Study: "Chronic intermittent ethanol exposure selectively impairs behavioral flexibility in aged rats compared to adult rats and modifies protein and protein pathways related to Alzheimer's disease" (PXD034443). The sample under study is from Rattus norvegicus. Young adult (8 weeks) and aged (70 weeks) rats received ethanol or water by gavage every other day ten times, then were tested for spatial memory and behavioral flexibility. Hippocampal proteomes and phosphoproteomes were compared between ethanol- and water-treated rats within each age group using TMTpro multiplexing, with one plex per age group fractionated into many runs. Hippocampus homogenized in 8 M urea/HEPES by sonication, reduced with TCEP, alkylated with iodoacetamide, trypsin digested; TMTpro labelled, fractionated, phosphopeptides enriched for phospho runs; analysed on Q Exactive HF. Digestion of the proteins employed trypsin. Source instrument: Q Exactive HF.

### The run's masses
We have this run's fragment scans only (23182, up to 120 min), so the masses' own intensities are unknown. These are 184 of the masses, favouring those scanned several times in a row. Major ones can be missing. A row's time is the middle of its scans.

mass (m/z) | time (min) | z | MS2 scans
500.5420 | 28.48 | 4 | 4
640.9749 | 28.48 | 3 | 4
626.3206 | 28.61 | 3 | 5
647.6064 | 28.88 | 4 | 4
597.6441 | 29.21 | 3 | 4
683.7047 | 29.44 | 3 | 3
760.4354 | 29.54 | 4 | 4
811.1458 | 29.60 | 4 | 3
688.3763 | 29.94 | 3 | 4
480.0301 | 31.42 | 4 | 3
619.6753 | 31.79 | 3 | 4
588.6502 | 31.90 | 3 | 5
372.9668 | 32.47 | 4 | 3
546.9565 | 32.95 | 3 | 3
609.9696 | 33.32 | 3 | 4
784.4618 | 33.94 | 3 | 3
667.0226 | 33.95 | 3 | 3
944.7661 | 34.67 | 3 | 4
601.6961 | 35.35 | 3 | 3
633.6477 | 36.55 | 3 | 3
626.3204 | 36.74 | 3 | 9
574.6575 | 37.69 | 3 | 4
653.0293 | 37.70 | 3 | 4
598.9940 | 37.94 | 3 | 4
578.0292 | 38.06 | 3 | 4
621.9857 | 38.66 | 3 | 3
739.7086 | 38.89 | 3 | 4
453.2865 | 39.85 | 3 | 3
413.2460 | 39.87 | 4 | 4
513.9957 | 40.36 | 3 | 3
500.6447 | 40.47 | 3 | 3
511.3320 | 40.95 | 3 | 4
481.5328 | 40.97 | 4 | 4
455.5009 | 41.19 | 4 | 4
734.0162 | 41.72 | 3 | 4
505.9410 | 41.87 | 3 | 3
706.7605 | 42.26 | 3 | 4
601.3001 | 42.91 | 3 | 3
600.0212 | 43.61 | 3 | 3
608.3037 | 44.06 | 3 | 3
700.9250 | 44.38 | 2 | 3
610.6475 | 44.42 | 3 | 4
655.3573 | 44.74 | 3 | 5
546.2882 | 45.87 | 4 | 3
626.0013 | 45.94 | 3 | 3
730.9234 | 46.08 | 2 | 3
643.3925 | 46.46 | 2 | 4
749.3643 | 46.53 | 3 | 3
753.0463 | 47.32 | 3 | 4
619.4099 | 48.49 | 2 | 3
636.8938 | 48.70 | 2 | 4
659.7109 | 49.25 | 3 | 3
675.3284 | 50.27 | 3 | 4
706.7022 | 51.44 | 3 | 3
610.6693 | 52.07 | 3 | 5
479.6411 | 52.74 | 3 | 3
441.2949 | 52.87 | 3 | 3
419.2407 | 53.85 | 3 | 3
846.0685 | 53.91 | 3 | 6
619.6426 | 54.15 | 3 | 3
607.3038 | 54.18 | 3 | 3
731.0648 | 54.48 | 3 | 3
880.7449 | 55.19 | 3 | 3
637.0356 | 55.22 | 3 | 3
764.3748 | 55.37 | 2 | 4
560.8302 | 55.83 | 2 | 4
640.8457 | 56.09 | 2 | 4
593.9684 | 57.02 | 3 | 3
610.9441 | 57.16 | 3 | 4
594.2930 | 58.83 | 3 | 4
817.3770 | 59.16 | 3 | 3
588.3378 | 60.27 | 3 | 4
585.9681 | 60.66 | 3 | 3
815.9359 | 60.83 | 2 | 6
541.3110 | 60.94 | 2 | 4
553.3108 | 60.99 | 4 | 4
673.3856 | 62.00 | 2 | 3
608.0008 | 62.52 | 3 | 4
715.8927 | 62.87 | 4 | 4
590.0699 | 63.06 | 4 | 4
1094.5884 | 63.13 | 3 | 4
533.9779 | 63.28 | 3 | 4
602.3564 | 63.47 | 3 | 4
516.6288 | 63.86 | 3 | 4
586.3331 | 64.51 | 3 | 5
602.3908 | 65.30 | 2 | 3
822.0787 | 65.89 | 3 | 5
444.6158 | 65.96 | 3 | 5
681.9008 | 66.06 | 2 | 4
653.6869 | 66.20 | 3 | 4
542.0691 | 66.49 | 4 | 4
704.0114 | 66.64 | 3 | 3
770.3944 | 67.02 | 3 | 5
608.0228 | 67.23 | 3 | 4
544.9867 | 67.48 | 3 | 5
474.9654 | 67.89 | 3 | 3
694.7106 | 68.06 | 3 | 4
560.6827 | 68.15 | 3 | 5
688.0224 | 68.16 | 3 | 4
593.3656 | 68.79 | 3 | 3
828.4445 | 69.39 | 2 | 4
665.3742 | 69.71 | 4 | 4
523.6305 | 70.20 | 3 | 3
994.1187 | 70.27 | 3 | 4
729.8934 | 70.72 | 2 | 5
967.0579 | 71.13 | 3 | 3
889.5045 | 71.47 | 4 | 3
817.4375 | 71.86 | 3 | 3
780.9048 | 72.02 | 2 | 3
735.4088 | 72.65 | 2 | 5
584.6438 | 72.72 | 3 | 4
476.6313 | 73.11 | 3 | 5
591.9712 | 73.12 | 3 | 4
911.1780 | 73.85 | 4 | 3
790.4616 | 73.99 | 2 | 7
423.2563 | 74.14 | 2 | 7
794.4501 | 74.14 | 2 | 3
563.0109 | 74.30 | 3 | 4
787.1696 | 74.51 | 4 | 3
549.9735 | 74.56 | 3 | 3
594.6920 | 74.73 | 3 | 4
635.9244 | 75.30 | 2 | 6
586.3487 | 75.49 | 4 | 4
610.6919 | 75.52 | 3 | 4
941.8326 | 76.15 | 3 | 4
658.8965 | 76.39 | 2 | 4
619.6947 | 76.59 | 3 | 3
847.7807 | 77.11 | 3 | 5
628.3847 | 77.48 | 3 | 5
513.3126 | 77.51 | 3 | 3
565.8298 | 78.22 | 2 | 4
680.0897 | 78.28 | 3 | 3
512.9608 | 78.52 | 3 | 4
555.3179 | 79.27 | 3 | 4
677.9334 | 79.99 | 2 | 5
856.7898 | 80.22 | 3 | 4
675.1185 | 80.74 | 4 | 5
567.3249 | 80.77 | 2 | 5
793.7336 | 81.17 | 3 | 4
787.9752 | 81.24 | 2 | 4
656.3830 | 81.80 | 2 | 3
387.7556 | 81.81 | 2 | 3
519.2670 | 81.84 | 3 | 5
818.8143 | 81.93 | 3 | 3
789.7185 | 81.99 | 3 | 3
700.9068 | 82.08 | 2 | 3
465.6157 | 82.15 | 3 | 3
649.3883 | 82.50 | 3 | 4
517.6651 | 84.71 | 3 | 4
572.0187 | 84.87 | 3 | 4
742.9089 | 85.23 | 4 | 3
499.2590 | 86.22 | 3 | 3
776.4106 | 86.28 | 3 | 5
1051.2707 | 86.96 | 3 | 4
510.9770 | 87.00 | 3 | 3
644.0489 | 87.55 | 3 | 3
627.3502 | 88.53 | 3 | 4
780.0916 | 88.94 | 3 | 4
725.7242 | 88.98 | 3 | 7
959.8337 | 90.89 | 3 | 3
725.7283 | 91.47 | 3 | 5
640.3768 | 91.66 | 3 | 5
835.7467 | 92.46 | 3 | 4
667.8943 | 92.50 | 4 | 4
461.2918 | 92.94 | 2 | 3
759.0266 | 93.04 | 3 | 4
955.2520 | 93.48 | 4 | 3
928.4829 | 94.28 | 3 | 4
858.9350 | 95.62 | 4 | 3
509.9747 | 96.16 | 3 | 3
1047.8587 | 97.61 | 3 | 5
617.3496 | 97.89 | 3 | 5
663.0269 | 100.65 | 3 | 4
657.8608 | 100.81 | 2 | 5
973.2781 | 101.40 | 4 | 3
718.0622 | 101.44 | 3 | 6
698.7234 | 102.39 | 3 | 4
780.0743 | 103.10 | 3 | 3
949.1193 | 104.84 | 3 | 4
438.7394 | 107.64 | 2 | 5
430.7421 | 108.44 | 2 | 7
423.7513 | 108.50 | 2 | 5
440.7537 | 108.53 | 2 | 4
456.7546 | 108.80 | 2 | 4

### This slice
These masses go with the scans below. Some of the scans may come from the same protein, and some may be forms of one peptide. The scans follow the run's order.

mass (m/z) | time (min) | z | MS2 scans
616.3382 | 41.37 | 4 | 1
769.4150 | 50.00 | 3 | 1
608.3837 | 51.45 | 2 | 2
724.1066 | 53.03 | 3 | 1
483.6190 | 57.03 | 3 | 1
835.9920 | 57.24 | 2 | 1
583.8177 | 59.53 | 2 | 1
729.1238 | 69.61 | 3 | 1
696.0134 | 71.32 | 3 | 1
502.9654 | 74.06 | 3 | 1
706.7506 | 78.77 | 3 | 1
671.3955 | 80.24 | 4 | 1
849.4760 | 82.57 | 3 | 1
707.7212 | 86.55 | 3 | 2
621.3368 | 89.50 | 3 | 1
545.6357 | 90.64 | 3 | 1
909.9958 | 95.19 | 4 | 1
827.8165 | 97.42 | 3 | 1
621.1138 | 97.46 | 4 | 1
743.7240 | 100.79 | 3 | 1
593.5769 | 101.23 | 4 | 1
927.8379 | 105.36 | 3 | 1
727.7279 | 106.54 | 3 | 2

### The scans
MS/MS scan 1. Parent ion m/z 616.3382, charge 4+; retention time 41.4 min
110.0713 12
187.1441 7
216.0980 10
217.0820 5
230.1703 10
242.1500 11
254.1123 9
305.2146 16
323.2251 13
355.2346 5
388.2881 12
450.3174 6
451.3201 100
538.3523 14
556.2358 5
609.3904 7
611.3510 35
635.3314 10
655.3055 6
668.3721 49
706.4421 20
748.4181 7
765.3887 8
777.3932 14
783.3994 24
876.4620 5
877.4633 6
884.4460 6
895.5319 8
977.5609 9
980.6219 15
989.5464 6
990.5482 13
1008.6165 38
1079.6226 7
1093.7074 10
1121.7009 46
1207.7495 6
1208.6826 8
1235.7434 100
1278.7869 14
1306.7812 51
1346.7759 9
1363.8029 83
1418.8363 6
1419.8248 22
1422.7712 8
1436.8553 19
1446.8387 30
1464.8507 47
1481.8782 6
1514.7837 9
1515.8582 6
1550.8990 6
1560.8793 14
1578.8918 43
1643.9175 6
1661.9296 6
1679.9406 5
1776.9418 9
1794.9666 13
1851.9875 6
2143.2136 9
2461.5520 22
Proposed peptides:
* [+304.2071]-RVYATILNAGTNTDGC[+57.0215]K[+304.2071] [0.99]
Protein: Fatty acid synthase (Fasn, P12785)
Fragment annotation: 216.0980 -> internal-TN, 217.0820 -> internal-TD, 305.2146 -> whole tag, 451.3201 -> y1, 611.3510 -> y2, 668.3721 -> y3, 765.3887 -> y4-H2O, 783.3994 -> y4, 884.4460 -> y5, 895.5319 -> b5, 980.6219 -> a6, 1008.6165 -> b6, 1093.7074 -> a7, 1121.7009 -> b7, 1207.7495 -> a8, 1235.7434 -> b8, 1278.7869 -> a9, 1306.7812 -> b9, 1346.7759 -> b10-NH3, 1363.8029 -> b10, 1436.8553 -> a11, 1446.8387 -> b11-H2O, 1464.8507 -> b11, 1550.8990 -> a12, 1560.8793 -> b12-H2O, 1578.8918 -> b12, 1661.9296 -> b13-H2O, 1679.9406 -> b13, 1776.9418 -> b14-H2O, 1794.9666 -> b14, 1851.9875 -> b15

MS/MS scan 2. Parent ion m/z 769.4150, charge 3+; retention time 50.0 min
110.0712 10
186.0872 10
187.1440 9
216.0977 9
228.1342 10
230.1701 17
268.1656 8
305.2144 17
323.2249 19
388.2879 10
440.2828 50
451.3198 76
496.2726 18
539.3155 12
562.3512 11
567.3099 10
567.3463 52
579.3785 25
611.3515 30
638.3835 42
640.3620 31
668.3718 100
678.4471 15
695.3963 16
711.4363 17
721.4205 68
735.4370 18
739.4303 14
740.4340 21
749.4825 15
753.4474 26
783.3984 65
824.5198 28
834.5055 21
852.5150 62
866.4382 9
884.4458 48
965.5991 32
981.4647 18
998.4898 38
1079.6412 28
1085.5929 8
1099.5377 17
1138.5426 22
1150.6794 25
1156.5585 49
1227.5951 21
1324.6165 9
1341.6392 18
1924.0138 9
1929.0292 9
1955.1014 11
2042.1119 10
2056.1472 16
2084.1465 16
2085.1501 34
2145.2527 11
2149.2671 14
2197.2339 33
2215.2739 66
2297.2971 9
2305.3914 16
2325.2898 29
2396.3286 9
Relative to scan 1, the neutral mass is about 156.10 Da lighter. Shared peaks include scan 1's y1, y2, y3, y4 and y5. Moved by the same mass: that scan's b5 to 739.4303 (b4 here), b6 to 852.5150 (b5 here), b7 to 965.5991 (b6 here), b8 to 1079.6412 (b7 here), b9 to 1150.6794 (b8 here).
Proposed peptides:
* [+304.2071]-VYATILNAGTNTDGC[+57.0215]K[+304.2071] [0.99]
Protein: Fatty acid synthase (Fasn, P12785)
Fragment annotation: 186.0872 -> internal-NA, 216.0977 -> internal-TN, 228.1342 -> internal-LN, 305.2144 -> whole tag, 451.3198 -> y1, 567.3463 -> b2, 611.3515 -> y2, 638.3835 -> b3, 668.3718 -> y3, 711.4363 -> a4, 721.4205 -> b4-H2O, 739.4303 -> b4, 783.3984 -> y4, 824.5198 -> a5, 834.5055 -> b5-H2O, 852.5150 -> b5, 866.4382 -> y5-H2O, 884.4458 -> y5, 965.5991 -> b6, 981.4647 -> y6-NH3, 998.4898 -> y6, 1079.6412 -> b7, 1099.5377 -> y7, 1138.5426 -> y8-H2O, 1150.6794 -> b8, 1156.5585 -> y8, 1227.5951 -> y9, 1324.6165 -> y10-NH3, 1341.6392 -> y10

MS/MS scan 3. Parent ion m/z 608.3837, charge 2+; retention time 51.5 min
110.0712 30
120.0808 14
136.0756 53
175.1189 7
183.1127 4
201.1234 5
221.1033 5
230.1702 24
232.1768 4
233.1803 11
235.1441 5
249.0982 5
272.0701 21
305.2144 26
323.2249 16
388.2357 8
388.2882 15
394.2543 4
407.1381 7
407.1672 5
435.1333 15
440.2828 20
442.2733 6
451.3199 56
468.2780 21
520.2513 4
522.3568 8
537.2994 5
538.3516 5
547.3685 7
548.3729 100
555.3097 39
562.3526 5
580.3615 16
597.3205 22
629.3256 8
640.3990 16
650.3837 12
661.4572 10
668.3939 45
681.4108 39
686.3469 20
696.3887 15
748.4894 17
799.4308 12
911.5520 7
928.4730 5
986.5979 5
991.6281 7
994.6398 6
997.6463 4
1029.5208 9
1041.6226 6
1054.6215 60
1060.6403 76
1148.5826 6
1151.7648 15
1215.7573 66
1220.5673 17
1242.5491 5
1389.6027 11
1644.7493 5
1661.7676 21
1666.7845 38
Proposed peptides:
* GARRNIPK[+304.2071] [0.35]
Protein: Transforming growth factor, beta receptor associated protein 1 (Tgfbrap1, A0A0G2JV19), if the peptide is right
Fragment annotation: 305.2144 -> whole tag, 451.3199 -> y1, 537.2994 -> b5-H2O, 548.3729 -> y2, 555.3097 -> b5, 640.3990 -> a6, 650.3837 -> b6-H2O, 661.4572 -> y3, 668.3939 -> b6, 1215.7573 -> prec

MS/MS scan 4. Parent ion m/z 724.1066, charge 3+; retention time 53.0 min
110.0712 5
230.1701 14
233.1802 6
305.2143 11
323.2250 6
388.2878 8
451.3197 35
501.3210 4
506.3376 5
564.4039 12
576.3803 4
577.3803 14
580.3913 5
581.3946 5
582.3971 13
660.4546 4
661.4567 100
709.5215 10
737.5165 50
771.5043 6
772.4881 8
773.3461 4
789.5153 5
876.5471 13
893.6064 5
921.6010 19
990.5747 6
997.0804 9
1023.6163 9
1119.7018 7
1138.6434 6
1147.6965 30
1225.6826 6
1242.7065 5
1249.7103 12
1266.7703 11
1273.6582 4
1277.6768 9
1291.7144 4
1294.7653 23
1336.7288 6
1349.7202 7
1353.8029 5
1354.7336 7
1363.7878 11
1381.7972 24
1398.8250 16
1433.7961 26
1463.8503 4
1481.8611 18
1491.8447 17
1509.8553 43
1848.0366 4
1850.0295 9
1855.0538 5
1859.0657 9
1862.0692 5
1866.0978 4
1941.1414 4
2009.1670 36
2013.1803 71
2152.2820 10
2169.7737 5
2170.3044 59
Proposed peptides:
* [+304.2071]-K[+304.2071]PSPEFSQPLK[+304.2071] [0.99]
Protein: Thioredoxin-related transmembrane protein 1 (Tmx1, A0A8I6A1Z5)
Fragment annotation: 305.2143 -> whole tag, 451.3197 -> y1, 501.3210 -> b4-NH3^2, 564.4039 -> y2, 661.4567 -> y3, 709.5215 -> a1, 737.5165 -> b1, 771.5043 -> y4-H2O, 772.4881 -> y4-NH3, 789.5153 -> y4, 876.5471 -> y5, 893.6064 -> a3, 921.6010 -> b3, 1023.6163 -> y6, 1119.7018 -> a5, 1147.6965 -> b5, 1249.7103 -> y8, 1266.7703 -> a6, 1294.7653 -> b6, 1353.8029 -> a7, 1363.7878 -> b7-H2O, 1381.7972 -> b7, 1433.7961 -> y10, 1481.8611 -> a8, 1491.8447 -> b8-H2O, 1509.8553 -> b8, 2170.3044 -> prec

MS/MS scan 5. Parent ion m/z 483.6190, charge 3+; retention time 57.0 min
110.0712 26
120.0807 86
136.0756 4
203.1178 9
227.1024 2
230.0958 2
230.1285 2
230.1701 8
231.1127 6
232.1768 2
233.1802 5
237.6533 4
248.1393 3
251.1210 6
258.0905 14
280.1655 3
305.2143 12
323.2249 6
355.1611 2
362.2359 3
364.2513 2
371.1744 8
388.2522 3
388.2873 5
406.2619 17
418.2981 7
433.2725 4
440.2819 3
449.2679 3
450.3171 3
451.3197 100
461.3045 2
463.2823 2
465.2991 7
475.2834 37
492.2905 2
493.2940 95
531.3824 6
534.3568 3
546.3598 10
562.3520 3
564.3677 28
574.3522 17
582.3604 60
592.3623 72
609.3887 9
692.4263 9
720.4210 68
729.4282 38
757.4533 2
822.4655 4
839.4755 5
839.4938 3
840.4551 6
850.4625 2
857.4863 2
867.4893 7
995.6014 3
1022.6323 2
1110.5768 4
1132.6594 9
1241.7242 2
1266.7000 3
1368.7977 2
Proposed peptides:
* [+304.2071]-TSVQFMK[+304.2071] [0.99]
Protein: Fatty acid synthase (Fasn, P12785)
Fragment annotation: 120.0807 -> imm F, 305.2143 -> whole tag, 406.2619 -> b1, 451.3197 -> y1, 465.2991 -> a2, 475.2834 -> b2-H2O, 493.2940 -> b2, 564.3677 -> a3, 574.3522 -> b3-H2O, 582.3604 -> y2, 592.3623 -> b3, 692.4263 -> a4, 720.4210 -> b4, 729.4282 -> y3, 839.4755 -> y4-H2O, 839.4938 -> a5, 840.4551 -> y4-NH3, 850.4625 -> b5-NH3, 857.4863 -> y4, 867.4893 -> b5

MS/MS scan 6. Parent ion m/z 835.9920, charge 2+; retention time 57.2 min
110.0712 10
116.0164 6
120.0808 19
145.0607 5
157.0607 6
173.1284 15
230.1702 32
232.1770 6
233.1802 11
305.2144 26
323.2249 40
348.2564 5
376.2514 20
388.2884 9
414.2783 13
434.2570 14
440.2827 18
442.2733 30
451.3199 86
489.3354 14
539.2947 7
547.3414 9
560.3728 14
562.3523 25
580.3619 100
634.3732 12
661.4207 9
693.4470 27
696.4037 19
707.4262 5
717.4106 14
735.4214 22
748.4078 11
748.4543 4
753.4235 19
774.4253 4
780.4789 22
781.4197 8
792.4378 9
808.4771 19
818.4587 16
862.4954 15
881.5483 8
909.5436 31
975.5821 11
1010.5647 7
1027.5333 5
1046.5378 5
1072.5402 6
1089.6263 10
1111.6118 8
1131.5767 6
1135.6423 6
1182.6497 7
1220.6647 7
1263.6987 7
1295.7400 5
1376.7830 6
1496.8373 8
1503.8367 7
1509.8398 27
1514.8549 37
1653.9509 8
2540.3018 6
Proposed peptides:
* [+304.2071]-ALATSNINMK[+304.2071] [0.99]
Protein: EH domain binding protein 1 (Ehbp1, F1LVX2)
Fragment annotation: 305.2144 -> whole tag, 348.2564 -> a1, 376.2514 -> b1, 451.3199 -> y1, 489.3354 -> b2, 560.3728 -> b3, 661.4207 -> b4, 696.4037 -> y3, 748.4543 -> b5, 862.4954 -> b6, 975.5821 -> b7, 1010.5647 -> y6, 1089.6263 -> b8, 1111.6118 -> y7, 1182.6497 -> y8, 1220.6647 -> b9, 1295.7400 -> y9

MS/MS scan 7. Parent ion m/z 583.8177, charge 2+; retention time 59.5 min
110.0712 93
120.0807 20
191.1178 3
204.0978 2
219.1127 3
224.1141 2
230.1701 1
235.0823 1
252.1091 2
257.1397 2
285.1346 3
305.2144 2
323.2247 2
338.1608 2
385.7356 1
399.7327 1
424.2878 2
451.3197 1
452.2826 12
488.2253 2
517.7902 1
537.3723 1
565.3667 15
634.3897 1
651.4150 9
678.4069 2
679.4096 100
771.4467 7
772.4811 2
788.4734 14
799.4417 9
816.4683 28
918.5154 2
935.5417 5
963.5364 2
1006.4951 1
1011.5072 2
Proposed peptides:
* [+304.2071]-FLNHFAN [0.95]
Protein: NADH dehydrogenase [ubiquinone] 1 alpha subcomplex subunit 9, mitochondrial (Ndufa9, Q5BK63)
Fragment annotation: 110.0712 -> imm H, 120.0807 -> imm F, 191.1178 -> internal-FA-CO, 204.0978 -> y2, 219.1127 -> internal-FA, 224.1141 -> internal-NH-CO, 252.1091 -> internal-NH, 257.1397 -> internal-HF-CO, 285.1346 -> internal-HF, 305.2144 -> whole tag, 399.7327 -> b4-H2O^2, 424.2878 -> a1, 452.2826 -> b1, 488.2253 -> y4, 517.7902 -> b6^2, 537.3723 -> a2, 565.3667 -> b2, 651.4150 -> a3, 679.4096 -> b3, 788.4734 -> a4, 799.4417 -> b4-NH3, 816.4683 -> b4, 935.5417 -> a5, 963.5364 -> b5

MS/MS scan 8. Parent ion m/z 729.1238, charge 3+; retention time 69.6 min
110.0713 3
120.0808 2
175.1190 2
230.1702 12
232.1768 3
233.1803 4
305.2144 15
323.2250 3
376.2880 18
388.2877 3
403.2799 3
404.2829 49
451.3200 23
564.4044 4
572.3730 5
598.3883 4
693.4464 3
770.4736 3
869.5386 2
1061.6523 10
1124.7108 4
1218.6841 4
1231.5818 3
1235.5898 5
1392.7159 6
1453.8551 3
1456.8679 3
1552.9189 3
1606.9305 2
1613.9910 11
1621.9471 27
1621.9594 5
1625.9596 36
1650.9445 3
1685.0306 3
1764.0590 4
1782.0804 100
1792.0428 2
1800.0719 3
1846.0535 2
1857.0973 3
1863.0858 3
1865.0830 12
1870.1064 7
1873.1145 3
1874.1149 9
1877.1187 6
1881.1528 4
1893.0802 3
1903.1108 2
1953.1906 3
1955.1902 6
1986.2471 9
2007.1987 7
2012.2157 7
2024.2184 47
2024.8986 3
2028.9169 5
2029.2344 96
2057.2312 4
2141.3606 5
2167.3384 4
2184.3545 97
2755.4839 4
Proposed peptides:
* [+304.2071]-VPAPTVVRPSALELK[+304.2071] [0.99]
Protein: Formin-like 1 (Fmnl1, A0A0G2JYU6)
Fragment annotation: 305.2144 -> whole tag, 376.2880 -> a1, 404.2829 -> b1, 451.3200 -> y1, 564.4044 -> y2, 572.3730 -> b3, 693.4464 -> y3, 770.4736 -> b5, 869.5386 -> b6, 1061.6523 -> y7, 1124.7108 -> b8, 1613.9910 -> y12, 1621.9594 -> b13, 1685.0306 -> y13, 1764.0590 -> y14-H2O, 1782.0804 -> y14

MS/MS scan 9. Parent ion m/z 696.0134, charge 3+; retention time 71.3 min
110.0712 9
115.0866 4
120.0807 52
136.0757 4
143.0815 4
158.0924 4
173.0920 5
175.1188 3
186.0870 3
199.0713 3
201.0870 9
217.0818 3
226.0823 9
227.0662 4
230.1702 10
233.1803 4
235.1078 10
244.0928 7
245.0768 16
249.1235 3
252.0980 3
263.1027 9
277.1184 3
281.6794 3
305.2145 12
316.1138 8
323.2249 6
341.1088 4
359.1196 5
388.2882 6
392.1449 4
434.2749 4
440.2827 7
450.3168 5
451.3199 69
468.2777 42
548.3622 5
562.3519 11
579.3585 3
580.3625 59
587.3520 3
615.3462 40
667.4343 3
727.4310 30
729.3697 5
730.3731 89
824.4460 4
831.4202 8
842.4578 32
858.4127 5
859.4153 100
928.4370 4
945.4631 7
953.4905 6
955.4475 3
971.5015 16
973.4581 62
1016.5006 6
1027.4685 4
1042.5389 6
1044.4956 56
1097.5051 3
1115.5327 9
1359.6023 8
Proposed peptides:
* [+304.2071]-YFDENAAEDFEK[+304.2071] [0.99]
Protein: Ubiquitin carboxyl-terminal hydrolase 15 (Usp15, Q9R085)
Fragment annotation: 115.0866 -> internal-AA-CO, 120.0807 -> imm F, 136.0757 -> imm Y, 143.0815 -> internal-AA, 158.0924 -> internal-NA-CO, 173.0920 -> internal-AE-CO, 186.0870 -> internal-NA, 201.0870 -> internal-AE, 217.0818 -> internal-DE-CO, 226.0823 -> internal-EN-H2O, 227.0662 -> internal-DE-H2O, 235.1078 -> internal-FD-CO, 244.0928 -> internal-EN, 245.0768 -> internal-DE, 249.1235 -> internal-FE-CO, 263.1027 -> internal-FD, 277.1184 -> internal-FE, 281.6794 -> y2-H2O^2, 305.2145 -> whole tag, 316.1138 -> internal-AED, 341.1088 -> internal-DEN-H2O, 359.1196 -> internal-DEN, 392.1449 -> internal-FDE, 440.2827 -> a1, 451.3199 -> y1, 468.2777 -> b1, 562.3519 -> y2-H2O, 580.3625 -> y2, 587.3520 -> a2, 615.3462 -> b2, 727.4310 -> y3, 730.3731 -> b3, 824.4460 -> y4-H2O, 831.4202 -> a4, 842.4578 -> y4, 859.4153 -> b4, 945.4631 -> a5, 953.4905 -> y5-H2O, 955.4475 -> b5-H2O, 971.5015 -> y5, 973.4581 -> b5, 1016.5006 -> a6, 1027.4685 -> b6-NH3, 1042.5389 -> y6, 1044.4956 -> b6, 1115.5327 -> b7, 1359.6023 -> b9

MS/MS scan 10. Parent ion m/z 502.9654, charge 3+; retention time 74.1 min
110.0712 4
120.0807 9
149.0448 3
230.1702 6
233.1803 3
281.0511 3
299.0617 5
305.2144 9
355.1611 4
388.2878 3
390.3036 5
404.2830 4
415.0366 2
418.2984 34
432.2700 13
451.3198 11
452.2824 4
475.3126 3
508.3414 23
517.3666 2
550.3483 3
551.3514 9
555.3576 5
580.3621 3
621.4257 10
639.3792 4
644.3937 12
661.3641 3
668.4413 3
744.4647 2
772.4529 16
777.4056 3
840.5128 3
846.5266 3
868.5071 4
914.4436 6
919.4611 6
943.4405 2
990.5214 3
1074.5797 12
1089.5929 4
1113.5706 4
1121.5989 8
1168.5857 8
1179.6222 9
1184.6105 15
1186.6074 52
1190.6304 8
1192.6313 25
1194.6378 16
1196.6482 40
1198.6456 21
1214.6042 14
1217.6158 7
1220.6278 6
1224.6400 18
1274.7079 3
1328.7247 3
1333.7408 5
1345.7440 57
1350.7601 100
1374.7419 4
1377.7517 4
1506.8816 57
Proposed peptides:
* [+304.2071]-LVSLEMGK[+304.2071] + a sodium ion in place of a proton (+21.982 Da) (site open) [0.40]
Protein: Alpha-aminoadipic semialdehyde dehydrogenase (Aldh7a1, Q64057), if the peptide is right
Fragment annotation: 305.2144 -> whole tag, 390.3036 -> a1, 418.2984 -> b1, 451.3198 -> y1, 508.3414 -> y2, 517.3666 -> b2, 639.3792 -> y3, 840.5128 -> a5, 868.5071 -> b5, 990.5214 -> y6, 1089.5929 -> y7, 1506.8816 -> prec

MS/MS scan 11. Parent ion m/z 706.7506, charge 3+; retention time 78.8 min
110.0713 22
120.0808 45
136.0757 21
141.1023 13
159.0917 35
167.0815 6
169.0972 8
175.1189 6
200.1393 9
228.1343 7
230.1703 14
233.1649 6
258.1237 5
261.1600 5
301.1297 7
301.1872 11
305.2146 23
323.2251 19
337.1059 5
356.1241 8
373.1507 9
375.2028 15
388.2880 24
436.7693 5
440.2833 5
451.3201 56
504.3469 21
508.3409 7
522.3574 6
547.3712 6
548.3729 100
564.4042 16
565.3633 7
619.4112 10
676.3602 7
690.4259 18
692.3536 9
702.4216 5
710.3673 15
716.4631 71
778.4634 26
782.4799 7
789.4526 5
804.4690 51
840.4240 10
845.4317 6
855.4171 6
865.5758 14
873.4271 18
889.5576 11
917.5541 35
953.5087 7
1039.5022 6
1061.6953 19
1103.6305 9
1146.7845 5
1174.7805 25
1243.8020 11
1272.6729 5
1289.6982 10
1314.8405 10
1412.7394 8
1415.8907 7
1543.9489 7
Proposed peptides:
* K[+304.2071]AWNIWADIPAPK[+304.2071] [0.98]
Protein: Alpha-aminoadipic semialdehyde dehydrogenase (Aldh7a1, Q64057)
Fragment annotation: 141.1023 -> internal-PA-CO, 159.0917 -> imm W, 169.0972 -> internal-PA, 200.1393 -> internal-NI-CO, 228.1343 -> internal-NI, 258.1237 -> internal-AW, 301.1297 -> internal-WN, 305.2146 -> whole tag, 373.1507 -> internal-WAD, 451.3201 -> y1, 504.3469 -> b2, 548.3729 -> y2, 619.4112 -> y3, 690.4259 -> b3, 716.4631 -> y4, 804.4690 -> b4, 889.5576 -> a5, 917.5541 -> b5, 1103.6305 -> b6, 1272.6729 -> b8-NH3, 1289.6982 -> b8

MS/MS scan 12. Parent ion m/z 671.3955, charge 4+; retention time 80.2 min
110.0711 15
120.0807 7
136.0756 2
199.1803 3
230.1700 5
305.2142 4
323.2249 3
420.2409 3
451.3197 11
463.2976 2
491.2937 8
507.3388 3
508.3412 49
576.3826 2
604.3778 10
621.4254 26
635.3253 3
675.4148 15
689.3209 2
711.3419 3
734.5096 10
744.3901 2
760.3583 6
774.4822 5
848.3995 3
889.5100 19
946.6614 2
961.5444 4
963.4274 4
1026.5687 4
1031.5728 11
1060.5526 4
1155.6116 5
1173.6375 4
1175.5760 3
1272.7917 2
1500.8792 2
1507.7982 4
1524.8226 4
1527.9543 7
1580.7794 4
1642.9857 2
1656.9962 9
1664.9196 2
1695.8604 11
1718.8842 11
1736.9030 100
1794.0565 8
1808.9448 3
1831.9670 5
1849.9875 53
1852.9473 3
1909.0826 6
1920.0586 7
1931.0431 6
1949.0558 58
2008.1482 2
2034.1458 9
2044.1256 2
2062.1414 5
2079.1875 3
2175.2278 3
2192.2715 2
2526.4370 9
Proposed peptides:
* [+304.2071]-WLAVDHENVRPDIVLLGK[+304.2071] [0.99]
Protein: Ornithine aminotransferase, mitochondrial (Oat, P04182)
Fragment annotation: 110.0711 -> imm H, 305.2142 -> whole tag, 451.3197 -> y1, 463.2976 -> a1, 491.2937 -> b1, 508.3412 -> y2, 576.3826 -> a2, 604.3778 -> b2, 621.4254 -> y3, 635.3253 -> b8^2, 675.4148 -> b3, 734.5096 -> y4, 774.4822 -> b4, 889.5100 -> b5, 946.6614 -> y6, 1026.5687 -> b6, 1031.5728 -> b15^2, 1155.6116 -> b7, 1507.7982 -> b10-NH3, 1524.8226 -> b10, 1527.9543 -> y11, 1656.9962 -> y12, 1718.8842 -> b12-H2O, 1736.9030 -> b12, 1794.0565 -> y13, 1831.9670 -> b13-H2O, 1849.9875 -> b13, 1909.0826 -> y14, 1931.0431 -> b14-H2O, 1949.0558 -> b14, 2008.1482 -> y15, 2034.1458 -> a15, 2044.1256 -> b15-H2O, 2062.1414 -> b15, 2079.1875 -> y16, 2175.2278 -> b16, 2192.2715 -> y17

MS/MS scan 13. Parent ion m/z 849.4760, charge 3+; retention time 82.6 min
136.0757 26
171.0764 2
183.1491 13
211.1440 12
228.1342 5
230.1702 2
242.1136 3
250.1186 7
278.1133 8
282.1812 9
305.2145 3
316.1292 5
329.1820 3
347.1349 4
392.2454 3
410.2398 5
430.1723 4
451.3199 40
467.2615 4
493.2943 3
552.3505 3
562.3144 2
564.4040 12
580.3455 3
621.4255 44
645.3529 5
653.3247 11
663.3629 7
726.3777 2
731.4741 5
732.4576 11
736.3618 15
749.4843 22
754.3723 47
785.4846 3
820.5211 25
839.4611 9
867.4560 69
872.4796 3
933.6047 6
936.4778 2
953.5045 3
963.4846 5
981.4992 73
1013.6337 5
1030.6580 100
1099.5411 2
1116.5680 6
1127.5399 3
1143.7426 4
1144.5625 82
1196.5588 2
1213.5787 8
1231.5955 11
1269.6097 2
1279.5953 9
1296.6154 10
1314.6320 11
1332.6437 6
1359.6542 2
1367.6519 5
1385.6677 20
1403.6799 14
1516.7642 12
Proposed peptides:
* [+304.2071]-STC[+57.0215]TINYSTALPLAQGIK[+304.2071] [0.99]
Protein: Alpha-aminoadipic semialdehyde dehydrogenase (Aldh7a1, Q64057)
Fragment annotation: 136.0757 -> imm Y, 183.1491 -> internal-LP-CO, 211.1440 -> internal-LP, 228.1342 -> internal-IN, 250.1186 -> internal-NY-CO, 278.1133 -> internal-NY, 282.1812 -> internal-ALP, 305.2145 -> whole tag, 329.1820 -> internal-TIN, 392.2454 -> b1, 410.2398 -> internal-PLAQ, 451.3199 -> y1, 467.2615 -> internal-PLAQG, 493.2943 -> b2, 564.4040 -> y2, 580.3455 -> internal-PLAQGI, 621.4255 -> y3, 653.3247 -> b3, 726.3777 -> a4, 731.4741 -> y4-H2O, 732.4576 -> y4-NH3, 736.3618 -> b4-H2O, 749.4843 -> y4, 754.3723 -> b4, 820.5211 -> y5, 839.4611 -> a5, 867.4560 -> b5, 933.6047 -> y6, 953.5045 -> a6, 963.4846 -> b6-H2O, 981.4992 -> b6, 1013.6337 -> y7-NH3, 1030.6580 -> y7, 1116.5680 -> a7, 1127.5399 -> b7-NH3, 1143.7426 -> y8, 1144.5625 -> b7, 1213.5787 -> b8-H2O, 1231.5955 -> b8, 1314.6320 -> b9-H2O, 1332.6437 -> b9, 1385.6677 -> b10-H2O, 1403.6799 -> b10, 1516.7642 -> b11

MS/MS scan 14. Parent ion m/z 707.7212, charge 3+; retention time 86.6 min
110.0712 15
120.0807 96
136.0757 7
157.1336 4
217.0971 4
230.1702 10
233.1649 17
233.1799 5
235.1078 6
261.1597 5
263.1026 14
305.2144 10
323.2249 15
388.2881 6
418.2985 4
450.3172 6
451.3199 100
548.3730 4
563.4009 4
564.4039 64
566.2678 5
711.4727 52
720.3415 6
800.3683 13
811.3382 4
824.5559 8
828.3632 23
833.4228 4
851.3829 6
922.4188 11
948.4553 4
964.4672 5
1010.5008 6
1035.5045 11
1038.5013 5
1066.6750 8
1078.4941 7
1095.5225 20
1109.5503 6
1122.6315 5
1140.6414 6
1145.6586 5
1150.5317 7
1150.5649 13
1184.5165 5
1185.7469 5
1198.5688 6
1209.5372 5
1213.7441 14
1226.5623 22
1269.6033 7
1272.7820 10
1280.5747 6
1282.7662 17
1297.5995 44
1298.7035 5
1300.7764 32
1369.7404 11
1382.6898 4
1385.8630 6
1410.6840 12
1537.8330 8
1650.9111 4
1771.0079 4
Proposed peptides:
* FDLSNNHPLGMAIFLK[+304.2071] [0.99]
Protein: Fatty acid synthase (Fasn, P12785)
Fragment annotation: 110.0712 -> imm H, 120.0807 -> imm F, 233.1649 -> internal-IF-CO, 235.1078 -> a2, 261.1597 -> internal-IF, 263.1026 -> b2, 305.2144 -> whole tag, 451.3199 -> y1, 564.4039 -> y2, 711.4727 -> y3, 800.3683 -> a7, 811.3382 -> b7-NH3, 824.5559 -> y4, 828.3632 -> b7, 1010.5008 -> a9, 1038.5013 -> b9, 1078.4941 -> b10-NH3, 1095.5225 -> b10, 1198.5688 -> a11, 1209.5372 -> b11-NH3, 1226.5623 -> b11, 1269.6033 -> a12, 1280.5747 -> b12-NH3, 1297.5995 -> b12, 1382.6898 -> a13, 1410.6840 -> b13

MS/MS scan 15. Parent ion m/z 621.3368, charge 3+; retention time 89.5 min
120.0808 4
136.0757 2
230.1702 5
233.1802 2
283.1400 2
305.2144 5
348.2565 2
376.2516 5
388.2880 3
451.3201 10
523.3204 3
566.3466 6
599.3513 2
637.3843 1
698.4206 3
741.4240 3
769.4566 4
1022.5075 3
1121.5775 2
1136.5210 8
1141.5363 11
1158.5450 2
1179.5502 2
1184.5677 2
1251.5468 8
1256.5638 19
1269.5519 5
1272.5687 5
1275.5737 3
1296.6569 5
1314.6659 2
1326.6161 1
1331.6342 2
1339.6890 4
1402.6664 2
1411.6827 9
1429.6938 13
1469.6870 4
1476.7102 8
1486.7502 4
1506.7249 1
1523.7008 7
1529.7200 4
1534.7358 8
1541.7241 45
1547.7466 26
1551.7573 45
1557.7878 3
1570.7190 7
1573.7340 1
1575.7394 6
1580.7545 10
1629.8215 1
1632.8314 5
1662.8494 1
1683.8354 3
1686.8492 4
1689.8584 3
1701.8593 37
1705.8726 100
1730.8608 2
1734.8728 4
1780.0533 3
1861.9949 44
Proposed peptides:
* [+304.2071]-AFAFVTFADDK[+304.2071] + a sodium ion in place of a proton (+21.982 Da) (site open) [0.35]
Protein: TAR DNA-binding protein 43 (Tardbp, A0A8I6GLU8), if the peptide is right
Fragment annotation: 120.0808 -> imm F, 305.2144 -> whole tag, 348.2565 -> a1, 376.2516 -> b1, 451.3201 -> y1, 523.3204 -> b2, 566.3466 -> y2, 741.4240 -> b4, 1022.5075 -> y6, 1121.5775 -> y7, 1296.6569 -> b9, 1339.6890 -> y9, 1411.6827 -> b10, 1486.7502 -> y10, 1861.9949 -> prec

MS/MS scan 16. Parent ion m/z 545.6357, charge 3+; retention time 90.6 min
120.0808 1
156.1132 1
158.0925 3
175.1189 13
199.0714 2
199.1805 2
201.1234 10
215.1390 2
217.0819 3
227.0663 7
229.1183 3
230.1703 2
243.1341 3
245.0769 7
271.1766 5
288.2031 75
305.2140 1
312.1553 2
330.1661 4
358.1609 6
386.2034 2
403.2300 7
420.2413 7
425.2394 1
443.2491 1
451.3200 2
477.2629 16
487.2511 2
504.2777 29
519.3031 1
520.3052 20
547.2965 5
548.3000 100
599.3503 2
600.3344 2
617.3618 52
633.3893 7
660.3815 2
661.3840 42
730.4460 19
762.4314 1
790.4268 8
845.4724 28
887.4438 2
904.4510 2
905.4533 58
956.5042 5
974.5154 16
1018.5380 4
Proposed peptides:
* [+304.2071]-DGAIEDIITDLR [0.99]
Protein: Formin-like 1 (Fmnl1, A0A0G2JYU6)
Fragment annotation: 158.0925 -> y1-NH3, 175.1189 -> y1, 199.0714 -> internal-TD-H2O, 201.1234 -> internal-DI-CO, 215.1390 -> internal-IT, 217.0819 -> internal-TD, 227.0663 -> internal-ED-H2O, 229.1183 -> internal-DI, 243.1341 -> internal-IE, 245.0769 -> internal-ED, 271.1766 -> y2-NH3, 288.2031 -> y2, 305.2140 -> whole tag, 312.1553 -> internal-ITD-H2O, 330.1661 -> internal-ITD, 358.1609 -> internal-IED, 386.2034 -> y3-NH3, 403.2300 -> y3, 420.2413 -> b1, 443.2491 -> internal-DIIT, 477.2629 -> b2, 487.2511 -> y4-NH3, 504.2777 -> y4, 520.3052 -> a3, 548.3000 -> b3, 599.3503 -> y5-H2O, 600.3344 -> y5-NH3, 617.3618 -> y5, 633.3893 -> a4, 661.3840 -> b4, 730.4460 -> y6, 762.4314 -> a5, 790.4268 -> b5, 845.4724 -> y7, 887.4438 -> b6-H2O, 905.4533 -> b6, 956.5042 -> y8-H2O, 974.5154 -> y8, 1018.5380 -> b7

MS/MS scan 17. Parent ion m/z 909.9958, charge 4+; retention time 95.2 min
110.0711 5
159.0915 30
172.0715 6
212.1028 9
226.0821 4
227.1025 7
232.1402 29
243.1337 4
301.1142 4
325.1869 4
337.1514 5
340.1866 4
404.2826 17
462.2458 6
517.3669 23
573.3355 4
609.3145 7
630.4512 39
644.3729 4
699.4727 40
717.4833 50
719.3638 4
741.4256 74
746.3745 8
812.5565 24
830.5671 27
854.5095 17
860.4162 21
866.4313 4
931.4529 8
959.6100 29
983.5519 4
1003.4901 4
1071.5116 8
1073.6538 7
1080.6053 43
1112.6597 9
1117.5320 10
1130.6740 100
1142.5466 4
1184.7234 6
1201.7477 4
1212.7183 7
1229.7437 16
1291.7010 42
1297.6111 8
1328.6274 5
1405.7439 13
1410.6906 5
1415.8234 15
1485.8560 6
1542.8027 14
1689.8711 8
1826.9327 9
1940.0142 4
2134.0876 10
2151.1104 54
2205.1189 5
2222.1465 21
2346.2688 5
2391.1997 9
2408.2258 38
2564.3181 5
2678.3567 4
Proposed peptides:
* [+304.2071]-VLLSLENGVWAPNLHFHNPNPEIPALLDGR [0.99]
Protein: Fatty acid synthase (Fasn, P12785)
Fragment annotation: 110.0711 -> imm H, 159.0915 -> imm W, 172.0715 -> internal-NG, 212.1028 -> internal-PN, 227.1025 -> internal-PE, 232.1402 -> y2, 243.1337 -> internal-LE, 301.1142 -> internal-ENG, 325.1869 -> internal-PNL, 340.1866 -> internal-PEI, 404.2826 -> b1, 462.2458 -> internal-PNLH, 517.3669 -> b2, 573.3355 -> y5, 609.3145 -> internal-PNLHF, 630.4512 -> b3, 644.3729 -> y6, 699.4727 -> b4-H2O, 717.4833 -> b4, 741.4256 -> y7, 746.3745 -> internal-PNLHFH, 812.5565 -> b5-H2O, 830.5671 -> b5, 854.5095 -> y8, 959.6100 -> b6, 983.5519 -> y9, 1073.6538 -> b7, 1080.6053 -> y10, 1112.6597 -> b8-H2O, 1130.6740 -> b8, 1201.7477 -> a9, 1212.7183 -> b9-NH3, 1229.7437 -> b9, 1291.7010 -> y12, 1405.7439 -> y13, 1415.8234 -> b10, 1542.8027 -> y14, 1689.8711 -> y15, 1826.9327 -> y16, 1940.0142 -> y17, 2134.0876 -> y19-NH3, 2151.1104 -> y19, 2205.1189 -> y20-NH3, 2222.1465 -> y20, 2346.2688 -> b18, 2391.1997 -> y21-NH3, 2408.2258 -> y21, 2564.3181 -> y23, 2678.3567 -> y24

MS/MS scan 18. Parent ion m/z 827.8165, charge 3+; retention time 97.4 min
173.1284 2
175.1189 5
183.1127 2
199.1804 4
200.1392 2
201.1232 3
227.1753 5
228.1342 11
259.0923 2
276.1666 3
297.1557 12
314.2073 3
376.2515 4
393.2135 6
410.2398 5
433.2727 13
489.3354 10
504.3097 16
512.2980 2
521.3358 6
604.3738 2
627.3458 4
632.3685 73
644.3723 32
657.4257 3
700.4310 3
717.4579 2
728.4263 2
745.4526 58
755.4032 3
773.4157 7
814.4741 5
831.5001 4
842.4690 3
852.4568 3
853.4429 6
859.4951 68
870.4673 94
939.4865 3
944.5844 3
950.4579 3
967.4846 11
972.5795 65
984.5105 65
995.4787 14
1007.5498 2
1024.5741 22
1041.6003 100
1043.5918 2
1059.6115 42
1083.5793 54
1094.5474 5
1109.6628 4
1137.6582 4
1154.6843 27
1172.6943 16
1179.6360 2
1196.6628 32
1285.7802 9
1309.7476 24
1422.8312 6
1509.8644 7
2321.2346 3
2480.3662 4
Proposed peptides:
* [+304.2071]-QAQLNLSILLVNPEGPTLTR [0.99]
Protein: Fatty acid synthase (Fasn, P12785)
Fragment annotation: 173.1284 -> internal-LS-CO, 175.1189 -> y1, 183.1127 -> internal-LS-H2O, 199.1804 -> internal-IL-CO, 200.1392 -> internal-LN-CO, 201.1232 -> internal-LS, 227.1753 -> internal-IL, 228.1342 -> internal-LN, 276.1666 -> y2, 314.2073 -> internal-LSI, 433.2727 -> b1, 504.3097 -> b2, 604.3738 -> a3, 627.3458 -> y6-NH3, 632.3685 -> b3, 644.3723 -> y6, 717.4579 -> a4, 728.4263 -> b4-NH3, 745.4526 -> b4, 755.4032 -> y7-H2O, 773.4157 -> y7, 831.5001 -> a5, 842.4690 -> b5-NH3, 852.4568 -> y8-H2O, 853.4429 -> y8-NH3, 859.4951 -> b5, 870.4673 -> y8, 944.5844 -> a6, 967.4846 -> y9-NH3, 972.5795 -> b6, 984.5105 -> y9, 1041.6003 -> b7-H2O, 1059.6115 -> b7, 1083.5793 -> y10, 1154.6843 -> b8-H2O, 1172.6943 -> b8, 1179.6360 -> y11-NH3, 1196.6628 -> y11, 1285.7802 -> b9, 1309.7476 -> y12, 1422.8312 -> y13, 1509.8644 -> y14

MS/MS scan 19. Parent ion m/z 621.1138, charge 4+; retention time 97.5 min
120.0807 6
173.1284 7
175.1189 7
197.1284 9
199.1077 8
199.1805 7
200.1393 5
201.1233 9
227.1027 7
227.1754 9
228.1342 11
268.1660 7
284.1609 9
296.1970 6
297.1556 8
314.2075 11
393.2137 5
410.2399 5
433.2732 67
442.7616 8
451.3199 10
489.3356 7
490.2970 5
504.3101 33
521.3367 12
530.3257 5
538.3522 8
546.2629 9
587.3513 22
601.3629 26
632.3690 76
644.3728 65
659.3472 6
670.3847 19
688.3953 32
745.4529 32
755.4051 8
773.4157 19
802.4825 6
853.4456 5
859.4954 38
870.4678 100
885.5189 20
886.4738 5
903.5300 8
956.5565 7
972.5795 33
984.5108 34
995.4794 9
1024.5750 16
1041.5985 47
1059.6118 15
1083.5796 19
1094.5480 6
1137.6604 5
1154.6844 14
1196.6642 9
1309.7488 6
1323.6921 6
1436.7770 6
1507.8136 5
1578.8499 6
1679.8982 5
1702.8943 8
Same neutral mass as scan 18, at another charge and at about the same time. Shared peaks include scan 18's y1, y6, y7, y8, y9, y10, y11 and y12.
Proposed peptides:
* [+304.2071]-QAQLNLSILLVNPEGPTLTR [0.99]
Protein: Fatty acid synthase (Fasn, P12785)
Fragment annotation: 173.1284 -> internal-LS-CO, 175.1189 -> y1, 199.1077 -> internal-PT, 199.1805 -> internal-IL-CO, 200.1393 -> internal-LN-CO, 201.1233 -> internal-LS, 227.1027 -> internal-PE, 227.1754 -> internal-IL, 228.1342 -> internal-LN, 296.1970 -> internal-LSI-H2O, 314.2075 -> internal-LSI, 433.2732 -> b1, 490.2970 -> y4, 504.3101 -> b2, 587.3513 -> y5, 632.3690 -> b3, 644.3728 -> y6, 745.4529 -> b4, 755.4051 -> y7-H2O, 773.4157 -> y7, 853.4456 -> y8-NH3, 859.4954 -> b5, 870.4678 -> y8, 972.5795 -> b6, 984.5108 -> y9, 1041.5985 -> b7-H2O, 1059.6118 -> b7, 1083.5796 -> y10, 1154.6844 -> b8-H2O, 1196.6642 -> y11, 1309.7488 -> y12

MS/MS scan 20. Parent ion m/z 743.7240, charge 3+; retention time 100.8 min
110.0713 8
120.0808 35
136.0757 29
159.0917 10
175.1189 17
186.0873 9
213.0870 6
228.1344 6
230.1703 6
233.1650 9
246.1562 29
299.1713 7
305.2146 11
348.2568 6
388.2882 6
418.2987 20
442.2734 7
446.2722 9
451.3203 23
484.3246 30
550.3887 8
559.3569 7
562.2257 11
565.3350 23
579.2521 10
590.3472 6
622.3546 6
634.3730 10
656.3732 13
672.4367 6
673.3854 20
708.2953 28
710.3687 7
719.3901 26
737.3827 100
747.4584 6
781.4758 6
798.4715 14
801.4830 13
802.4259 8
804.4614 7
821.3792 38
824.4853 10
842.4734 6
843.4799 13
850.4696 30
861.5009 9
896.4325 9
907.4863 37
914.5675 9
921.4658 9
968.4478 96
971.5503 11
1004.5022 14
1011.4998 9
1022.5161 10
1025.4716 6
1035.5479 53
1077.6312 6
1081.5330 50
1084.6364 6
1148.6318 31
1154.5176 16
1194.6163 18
Proposed peptides:
* [+304.2071]-LM[+15.9949]GDLGQLIFLEW[+31.9898]DAR [0.90]
Protein: NADH dehydrogenase [ubiquinone] 1 alpha subcomplex subunit 9, mitochondrial (Ndufa9, Q5BK63)
Fragment annotation: 120.0808 -> imm F, 159.0917 -> imm W, 175.1189 -> y1, 186.0873 -> internal-GQ, 246.1562 -> y2, 299.1713 -> internal-LGQ, 305.2146 -> whole tag, 418.2987 -> b1, 562.2257 -> y4-NH3, 565.3350 -> b2, 579.2521 -> y4, 622.3546 -> b3, 673.3854 -> b4-CH4SO, 708.2953 -> y5, 737.3827 -> b4, 821.3792 -> y6, 850.4696 -> b5, 907.4863 -> b6, 968.4478 -> y7, 971.5503 -> b7-CH4SO, 1035.5479 -> b7, 1081.5330 -> y8, 1084.6364 -> b8-CH4SO, 1148.6318 -> b8, 1194.6163 -> y9

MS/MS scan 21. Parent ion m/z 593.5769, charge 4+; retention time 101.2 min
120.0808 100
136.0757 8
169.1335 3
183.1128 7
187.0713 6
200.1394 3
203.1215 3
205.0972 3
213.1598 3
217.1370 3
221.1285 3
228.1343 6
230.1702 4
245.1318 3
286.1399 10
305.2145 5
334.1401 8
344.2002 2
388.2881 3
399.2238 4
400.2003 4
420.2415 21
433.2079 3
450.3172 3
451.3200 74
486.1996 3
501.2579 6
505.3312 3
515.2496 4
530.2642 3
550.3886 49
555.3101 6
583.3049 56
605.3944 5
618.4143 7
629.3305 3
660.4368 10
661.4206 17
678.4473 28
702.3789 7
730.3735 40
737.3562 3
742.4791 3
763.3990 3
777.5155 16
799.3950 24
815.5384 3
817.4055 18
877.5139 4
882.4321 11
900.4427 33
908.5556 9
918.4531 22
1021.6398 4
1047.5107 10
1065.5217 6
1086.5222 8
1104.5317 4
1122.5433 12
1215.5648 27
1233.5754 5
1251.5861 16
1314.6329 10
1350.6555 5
Proposed peptides:
* [+304.2071]-DYFSTFGEVLMVQVK[+304.2071] [0.99]
Protein: TAR DNA-binding protein 43 (Tardbp, A0A8I6GLU8)
Fragment annotation: 120.0808 -> imm F, 136.0757 -> imm Y, 187.0713 -> internal-GE, 200.1394 -> internal-VQ-CO, 205.0972 -> internal-FG, 213.1598 -> internal-VL, 217.1370 -> internal-LM-CO, 228.1343 -> internal-VQ, 245.1318 -> internal-LM, 286.1399 -> internal-GEV, 305.2145 -> whole tag, 334.1401 -> internal-FGE, 344.2002 -> internal-VLM, 399.2238 -> internal-GEVL, 420.2415 -> b1, 433.2079 -> internal-FGEV, 451.3200 -> y1, 550.3886 -> y2, 555.3101 -> a2, 583.3049 -> b2, 660.4368 -> y3-H2O, 661.4206 -> y3-NH3, 678.4473 -> y3, 702.3789 -> a3, 730.3735 -> b3, 777.5155 -> y4, 799.3950 -> b4-H2O, 817.4055 -> b4, 900.4427 -> b5-H2O, 908.5556 -> y5, 918.4531 -> b5, 1021.6398 -> y6, 1047.5107 -> b6-H2O, 1065.5217 -> b6, 1104.5317 -> b7-H2O, 1122.5433 -> b7, 1233.5754 -> b8-H2O, 1251.5861 -> b8, 1350.6555 -> b9

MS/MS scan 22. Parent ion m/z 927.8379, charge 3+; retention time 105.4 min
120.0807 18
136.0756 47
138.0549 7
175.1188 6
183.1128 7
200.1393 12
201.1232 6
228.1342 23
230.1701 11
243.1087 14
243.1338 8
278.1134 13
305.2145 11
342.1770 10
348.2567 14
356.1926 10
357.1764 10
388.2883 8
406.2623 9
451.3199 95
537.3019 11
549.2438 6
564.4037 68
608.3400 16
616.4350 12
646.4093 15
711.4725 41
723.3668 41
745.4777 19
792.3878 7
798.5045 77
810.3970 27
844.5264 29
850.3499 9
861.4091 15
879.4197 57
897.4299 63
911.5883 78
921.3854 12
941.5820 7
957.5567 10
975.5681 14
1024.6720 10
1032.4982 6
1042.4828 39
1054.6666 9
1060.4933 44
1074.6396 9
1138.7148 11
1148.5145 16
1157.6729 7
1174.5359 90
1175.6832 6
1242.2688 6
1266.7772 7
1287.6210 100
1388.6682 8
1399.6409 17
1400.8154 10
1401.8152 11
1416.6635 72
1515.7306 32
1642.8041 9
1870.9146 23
Proposed peptides:
* [+304.2071]-TMADSSYNLEVQNILSFLK[+304.2071] [0.99]
Protein: FERM domain containing kindlin 2 (Fermt2, A0A8I6G699)
Fragment annotation: 120.0807 -> imm F, 136.0756 -> imm Y, 183.1128 -> internal-LS-H2O, 200.1393 -> internal-NL-CO, 201.1232 -> internal-LS, 228.1342 -> internal-NL, 243.1087 -> internal-QN, 243.1338 -> internal-LE, 278.1134 -> internal-YN, 305.2145 -> whole tag, 342.1770 -> internal-VQN, 356.1926 -> internal-QNI, 357.1764 -> internal-NLE, 406.2623 -> b1, 451.3199 -> y1, 537.3019 -> b2, 564.4037 -> y2, 608.3400 -> b3, 711.4725 -> y3, 723.3668 -> b4, 792.3878 -> b5-H2O, 798.5045 -> y4, 810.3970 -> b5, 879.4197 -> b6-H2O, 897.4299 -> b6, 911.5883 -> y5, 1024.6720 -> y6, 1032.4982 -> a7, 1042.4828 -> b7-H2O, 1060.4933 -> b7, 1138.7148 -> y7, 1174.5359 -> b8, 1266.7772 -> y8, 1287.6210 -> b9, 1388.6682 -> a10, 1399.6409 -> b10-NH3, 1416.6635 -> b10, 1515.7306 -> b11, 1870.9146 -> b14

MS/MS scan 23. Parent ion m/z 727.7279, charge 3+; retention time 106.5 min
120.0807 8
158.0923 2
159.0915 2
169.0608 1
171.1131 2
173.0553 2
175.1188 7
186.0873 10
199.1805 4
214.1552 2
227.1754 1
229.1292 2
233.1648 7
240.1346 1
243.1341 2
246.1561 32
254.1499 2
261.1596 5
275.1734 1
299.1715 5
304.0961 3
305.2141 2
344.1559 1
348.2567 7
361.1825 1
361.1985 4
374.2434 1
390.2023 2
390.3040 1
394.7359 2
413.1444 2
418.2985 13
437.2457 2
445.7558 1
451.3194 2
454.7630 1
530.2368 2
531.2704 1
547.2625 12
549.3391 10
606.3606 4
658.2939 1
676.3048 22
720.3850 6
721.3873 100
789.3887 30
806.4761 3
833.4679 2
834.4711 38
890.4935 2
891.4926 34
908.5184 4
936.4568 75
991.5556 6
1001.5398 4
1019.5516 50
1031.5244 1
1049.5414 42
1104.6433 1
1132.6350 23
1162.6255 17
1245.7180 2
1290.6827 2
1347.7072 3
Compared with scan 20, this peptide measures about 47.99 Da lighter. Recurring here: scan 20's b1, y1 and y2.
Proposed peptides:
* [+304.2071]-LMGDLGQLIFLEWDAR [0.99]
Protein: NADH dehydrogenase [ubiquinone] 1 alpha subcomplex subunit 9, mitochondrial (Ndufa9, Q5BK63)
Fragment annotation: 120.0807 -> imm F, 158.0923 -> y1-NH3, 159.0915 -> imm W, 171.1131 -> internal-LG, 173.0553 -> internal-GD, 175.1188 -> y1, 186.0873 -> internal-GQ, 199.1805 -> internal-LI-CO, 227.1754 -> internal-LI, 229.1292 -> y2-NH3, 233.1648 -> internal-IF-CO, 243.1341 -> internal-LE, 246.1561 -> y2, 261.1596 -> internal-IF, 299.1715 -> internal-LGQ, 304.0961 -> internal-MGD, 305.2141 -> whole tag, 344.1559 -> y3-NH3, 361.1825 -> y3, 374.2434 -> internal-LIF, 390.2023 -> internal-FLE, 390.3040 -> a1, 418.2985 -> b1, 530.2368 -> y4-NH3, 547.2625 -> y4, 549.3391 -> b2, 606.3606 -> b3, 658.2939 -> y5-H2O, 676.3048 -> y5, 721.3873 -> b4, 789.3887 -> y6, 806.4761 -> a5, 834.4711 -> b5, 891.4926 -> b6, 936.4568 -> y7, 991.5556 -> a7, 1001.5398 -> b7-H2O, 1019.5516 -> b7, 1031.5244 -> y8-H2O, 1049.5414 -> y8, 1104.6433 -> a8, 1132.6350 -> b8, 1162.6255 -> y9, 1245.7180 -> b9, 1290.6827 -> y10, 1347.7072 -> y11

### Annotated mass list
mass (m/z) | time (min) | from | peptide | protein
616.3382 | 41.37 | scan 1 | [+304.2071]-RVYATILNAGTNTDGC[+57.0215]K[+304.2071] | Fasn
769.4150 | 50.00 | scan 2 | [+304.2071]-VYATILNAGTNTDGC[+57.0215]K[+304.2071] | Fasn
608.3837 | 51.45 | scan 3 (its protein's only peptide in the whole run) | GARRNIPK[+304.2071] (only a guess) | Tgfbrap1, if the peptide is right (rests on one peptide)
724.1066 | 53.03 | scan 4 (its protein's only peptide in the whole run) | [+304.2071]-K[+304.2071]PSPEFSQPLK[+304.2071] | Tmx1 (rests on one peptide)
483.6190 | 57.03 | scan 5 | [+304.2071]-TSVQFMK[+304.2071] | Fasn
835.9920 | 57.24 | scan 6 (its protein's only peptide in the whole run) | [+304.2071]-ALATSNINMK[+304.2071] | Ehbp1 (rests on one peptide)
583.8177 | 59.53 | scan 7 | [+304.2071]-FLNHFAN | Ndufa9
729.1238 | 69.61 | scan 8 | [+304.2071]-VPAPTVVRPSALELK[+304.2071] | Fmnl1
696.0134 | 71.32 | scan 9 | [+304.2071]-YFDENAAEDFEK[+304.2071] | Usp15
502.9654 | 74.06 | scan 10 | [+304.2071]-LVSLEMGK[+304.2071] + a sodium ion in place of a proton (+21.982 Da) (site open) (only a guess) | Aldh7a1, if the peptide is right
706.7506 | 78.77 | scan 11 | K[+304.2071]AWNIWADIPAPK[+304.2071] | Aldh7a1
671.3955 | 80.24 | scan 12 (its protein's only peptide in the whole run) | [+304.2071]-WLAVDHENVRPDIVLLGK[+304.2071] | Oat (rests on one peptide)
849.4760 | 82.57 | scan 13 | [+304.2071]-STC[+57.0215]TINYSTALPLAQGIK[+304.2071] | Aldh7a1
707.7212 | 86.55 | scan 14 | FDLSNNHPLGMAIFLK[+304.2071] | Fasn
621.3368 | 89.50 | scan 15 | [+304.2071]-AFAFVTFADDK[+304.2071] with a sodium ion in place of a proton (+21.982 Da); the site is not settled (only a guess) | Tardbp, if the peptide is right
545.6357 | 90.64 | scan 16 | [+304.2071]-DGAIEDIITDLR | Fmnl1
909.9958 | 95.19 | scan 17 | [+304.2071]-VLLSLENGVWAPNLHFHNPNPEIPALLDGR | Fasn
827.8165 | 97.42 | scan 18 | [+304.2071]-QAQLNLSILLVNPEGPTLTR | Fasn
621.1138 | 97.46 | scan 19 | [+304.2071]-QAQLNLSILLVNPEGPTLTR | Fasn
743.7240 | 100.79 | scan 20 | [+304.2071]-LM[+15.9949]GDLGQLIFLEW[+31.9898]DAR | Ndufa9
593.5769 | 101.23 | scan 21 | [+304.2071]-DYFSTFGEVLMVQVK[+304.2071] | Tardbp
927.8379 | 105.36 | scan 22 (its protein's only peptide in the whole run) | [+304.2071]-TMADSSYNLEVQNILSFLK[+304.2071] | Fermt2 (rests on one peptide)
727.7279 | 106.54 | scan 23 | [+304.2071]-LMGDLGQLIFLEWDAR | Ndufa9

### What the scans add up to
- Scans 1, 2, 5, 14, 17, 18 and 19: 6 peptides of Fatty acid synthase (Fasn, P12785). These scans cover residues 196-202, 241-257, 344-373, 1766-1781 and 2208-2227 of its 2505 residues.
- Scans 7, 20 and 23: 2 peptides of NADH dehydrogenase [ubiquinone] 1 alpha subcomplex subunit 9, mitochondrial (Ndufa9, Q5BK63). These scans cover residues 96-111 and 213-219 of its 377 residues.
- Scans 8 and 16: 2 peptides of Formin-like 1 (Fmnl1, A0A0G2JYU6). These scans cover residues 464-478 and 1053-1064 of its 1095 residues.
- Scans 11 and 13: 2 peptides of Alpha-aminoadipic semialdehyde dehydrogenase (Aldh7a1, Q64057). These scans cover residues 97-109 and 520-537 of its 539 residues. Scan 10 may belong here too.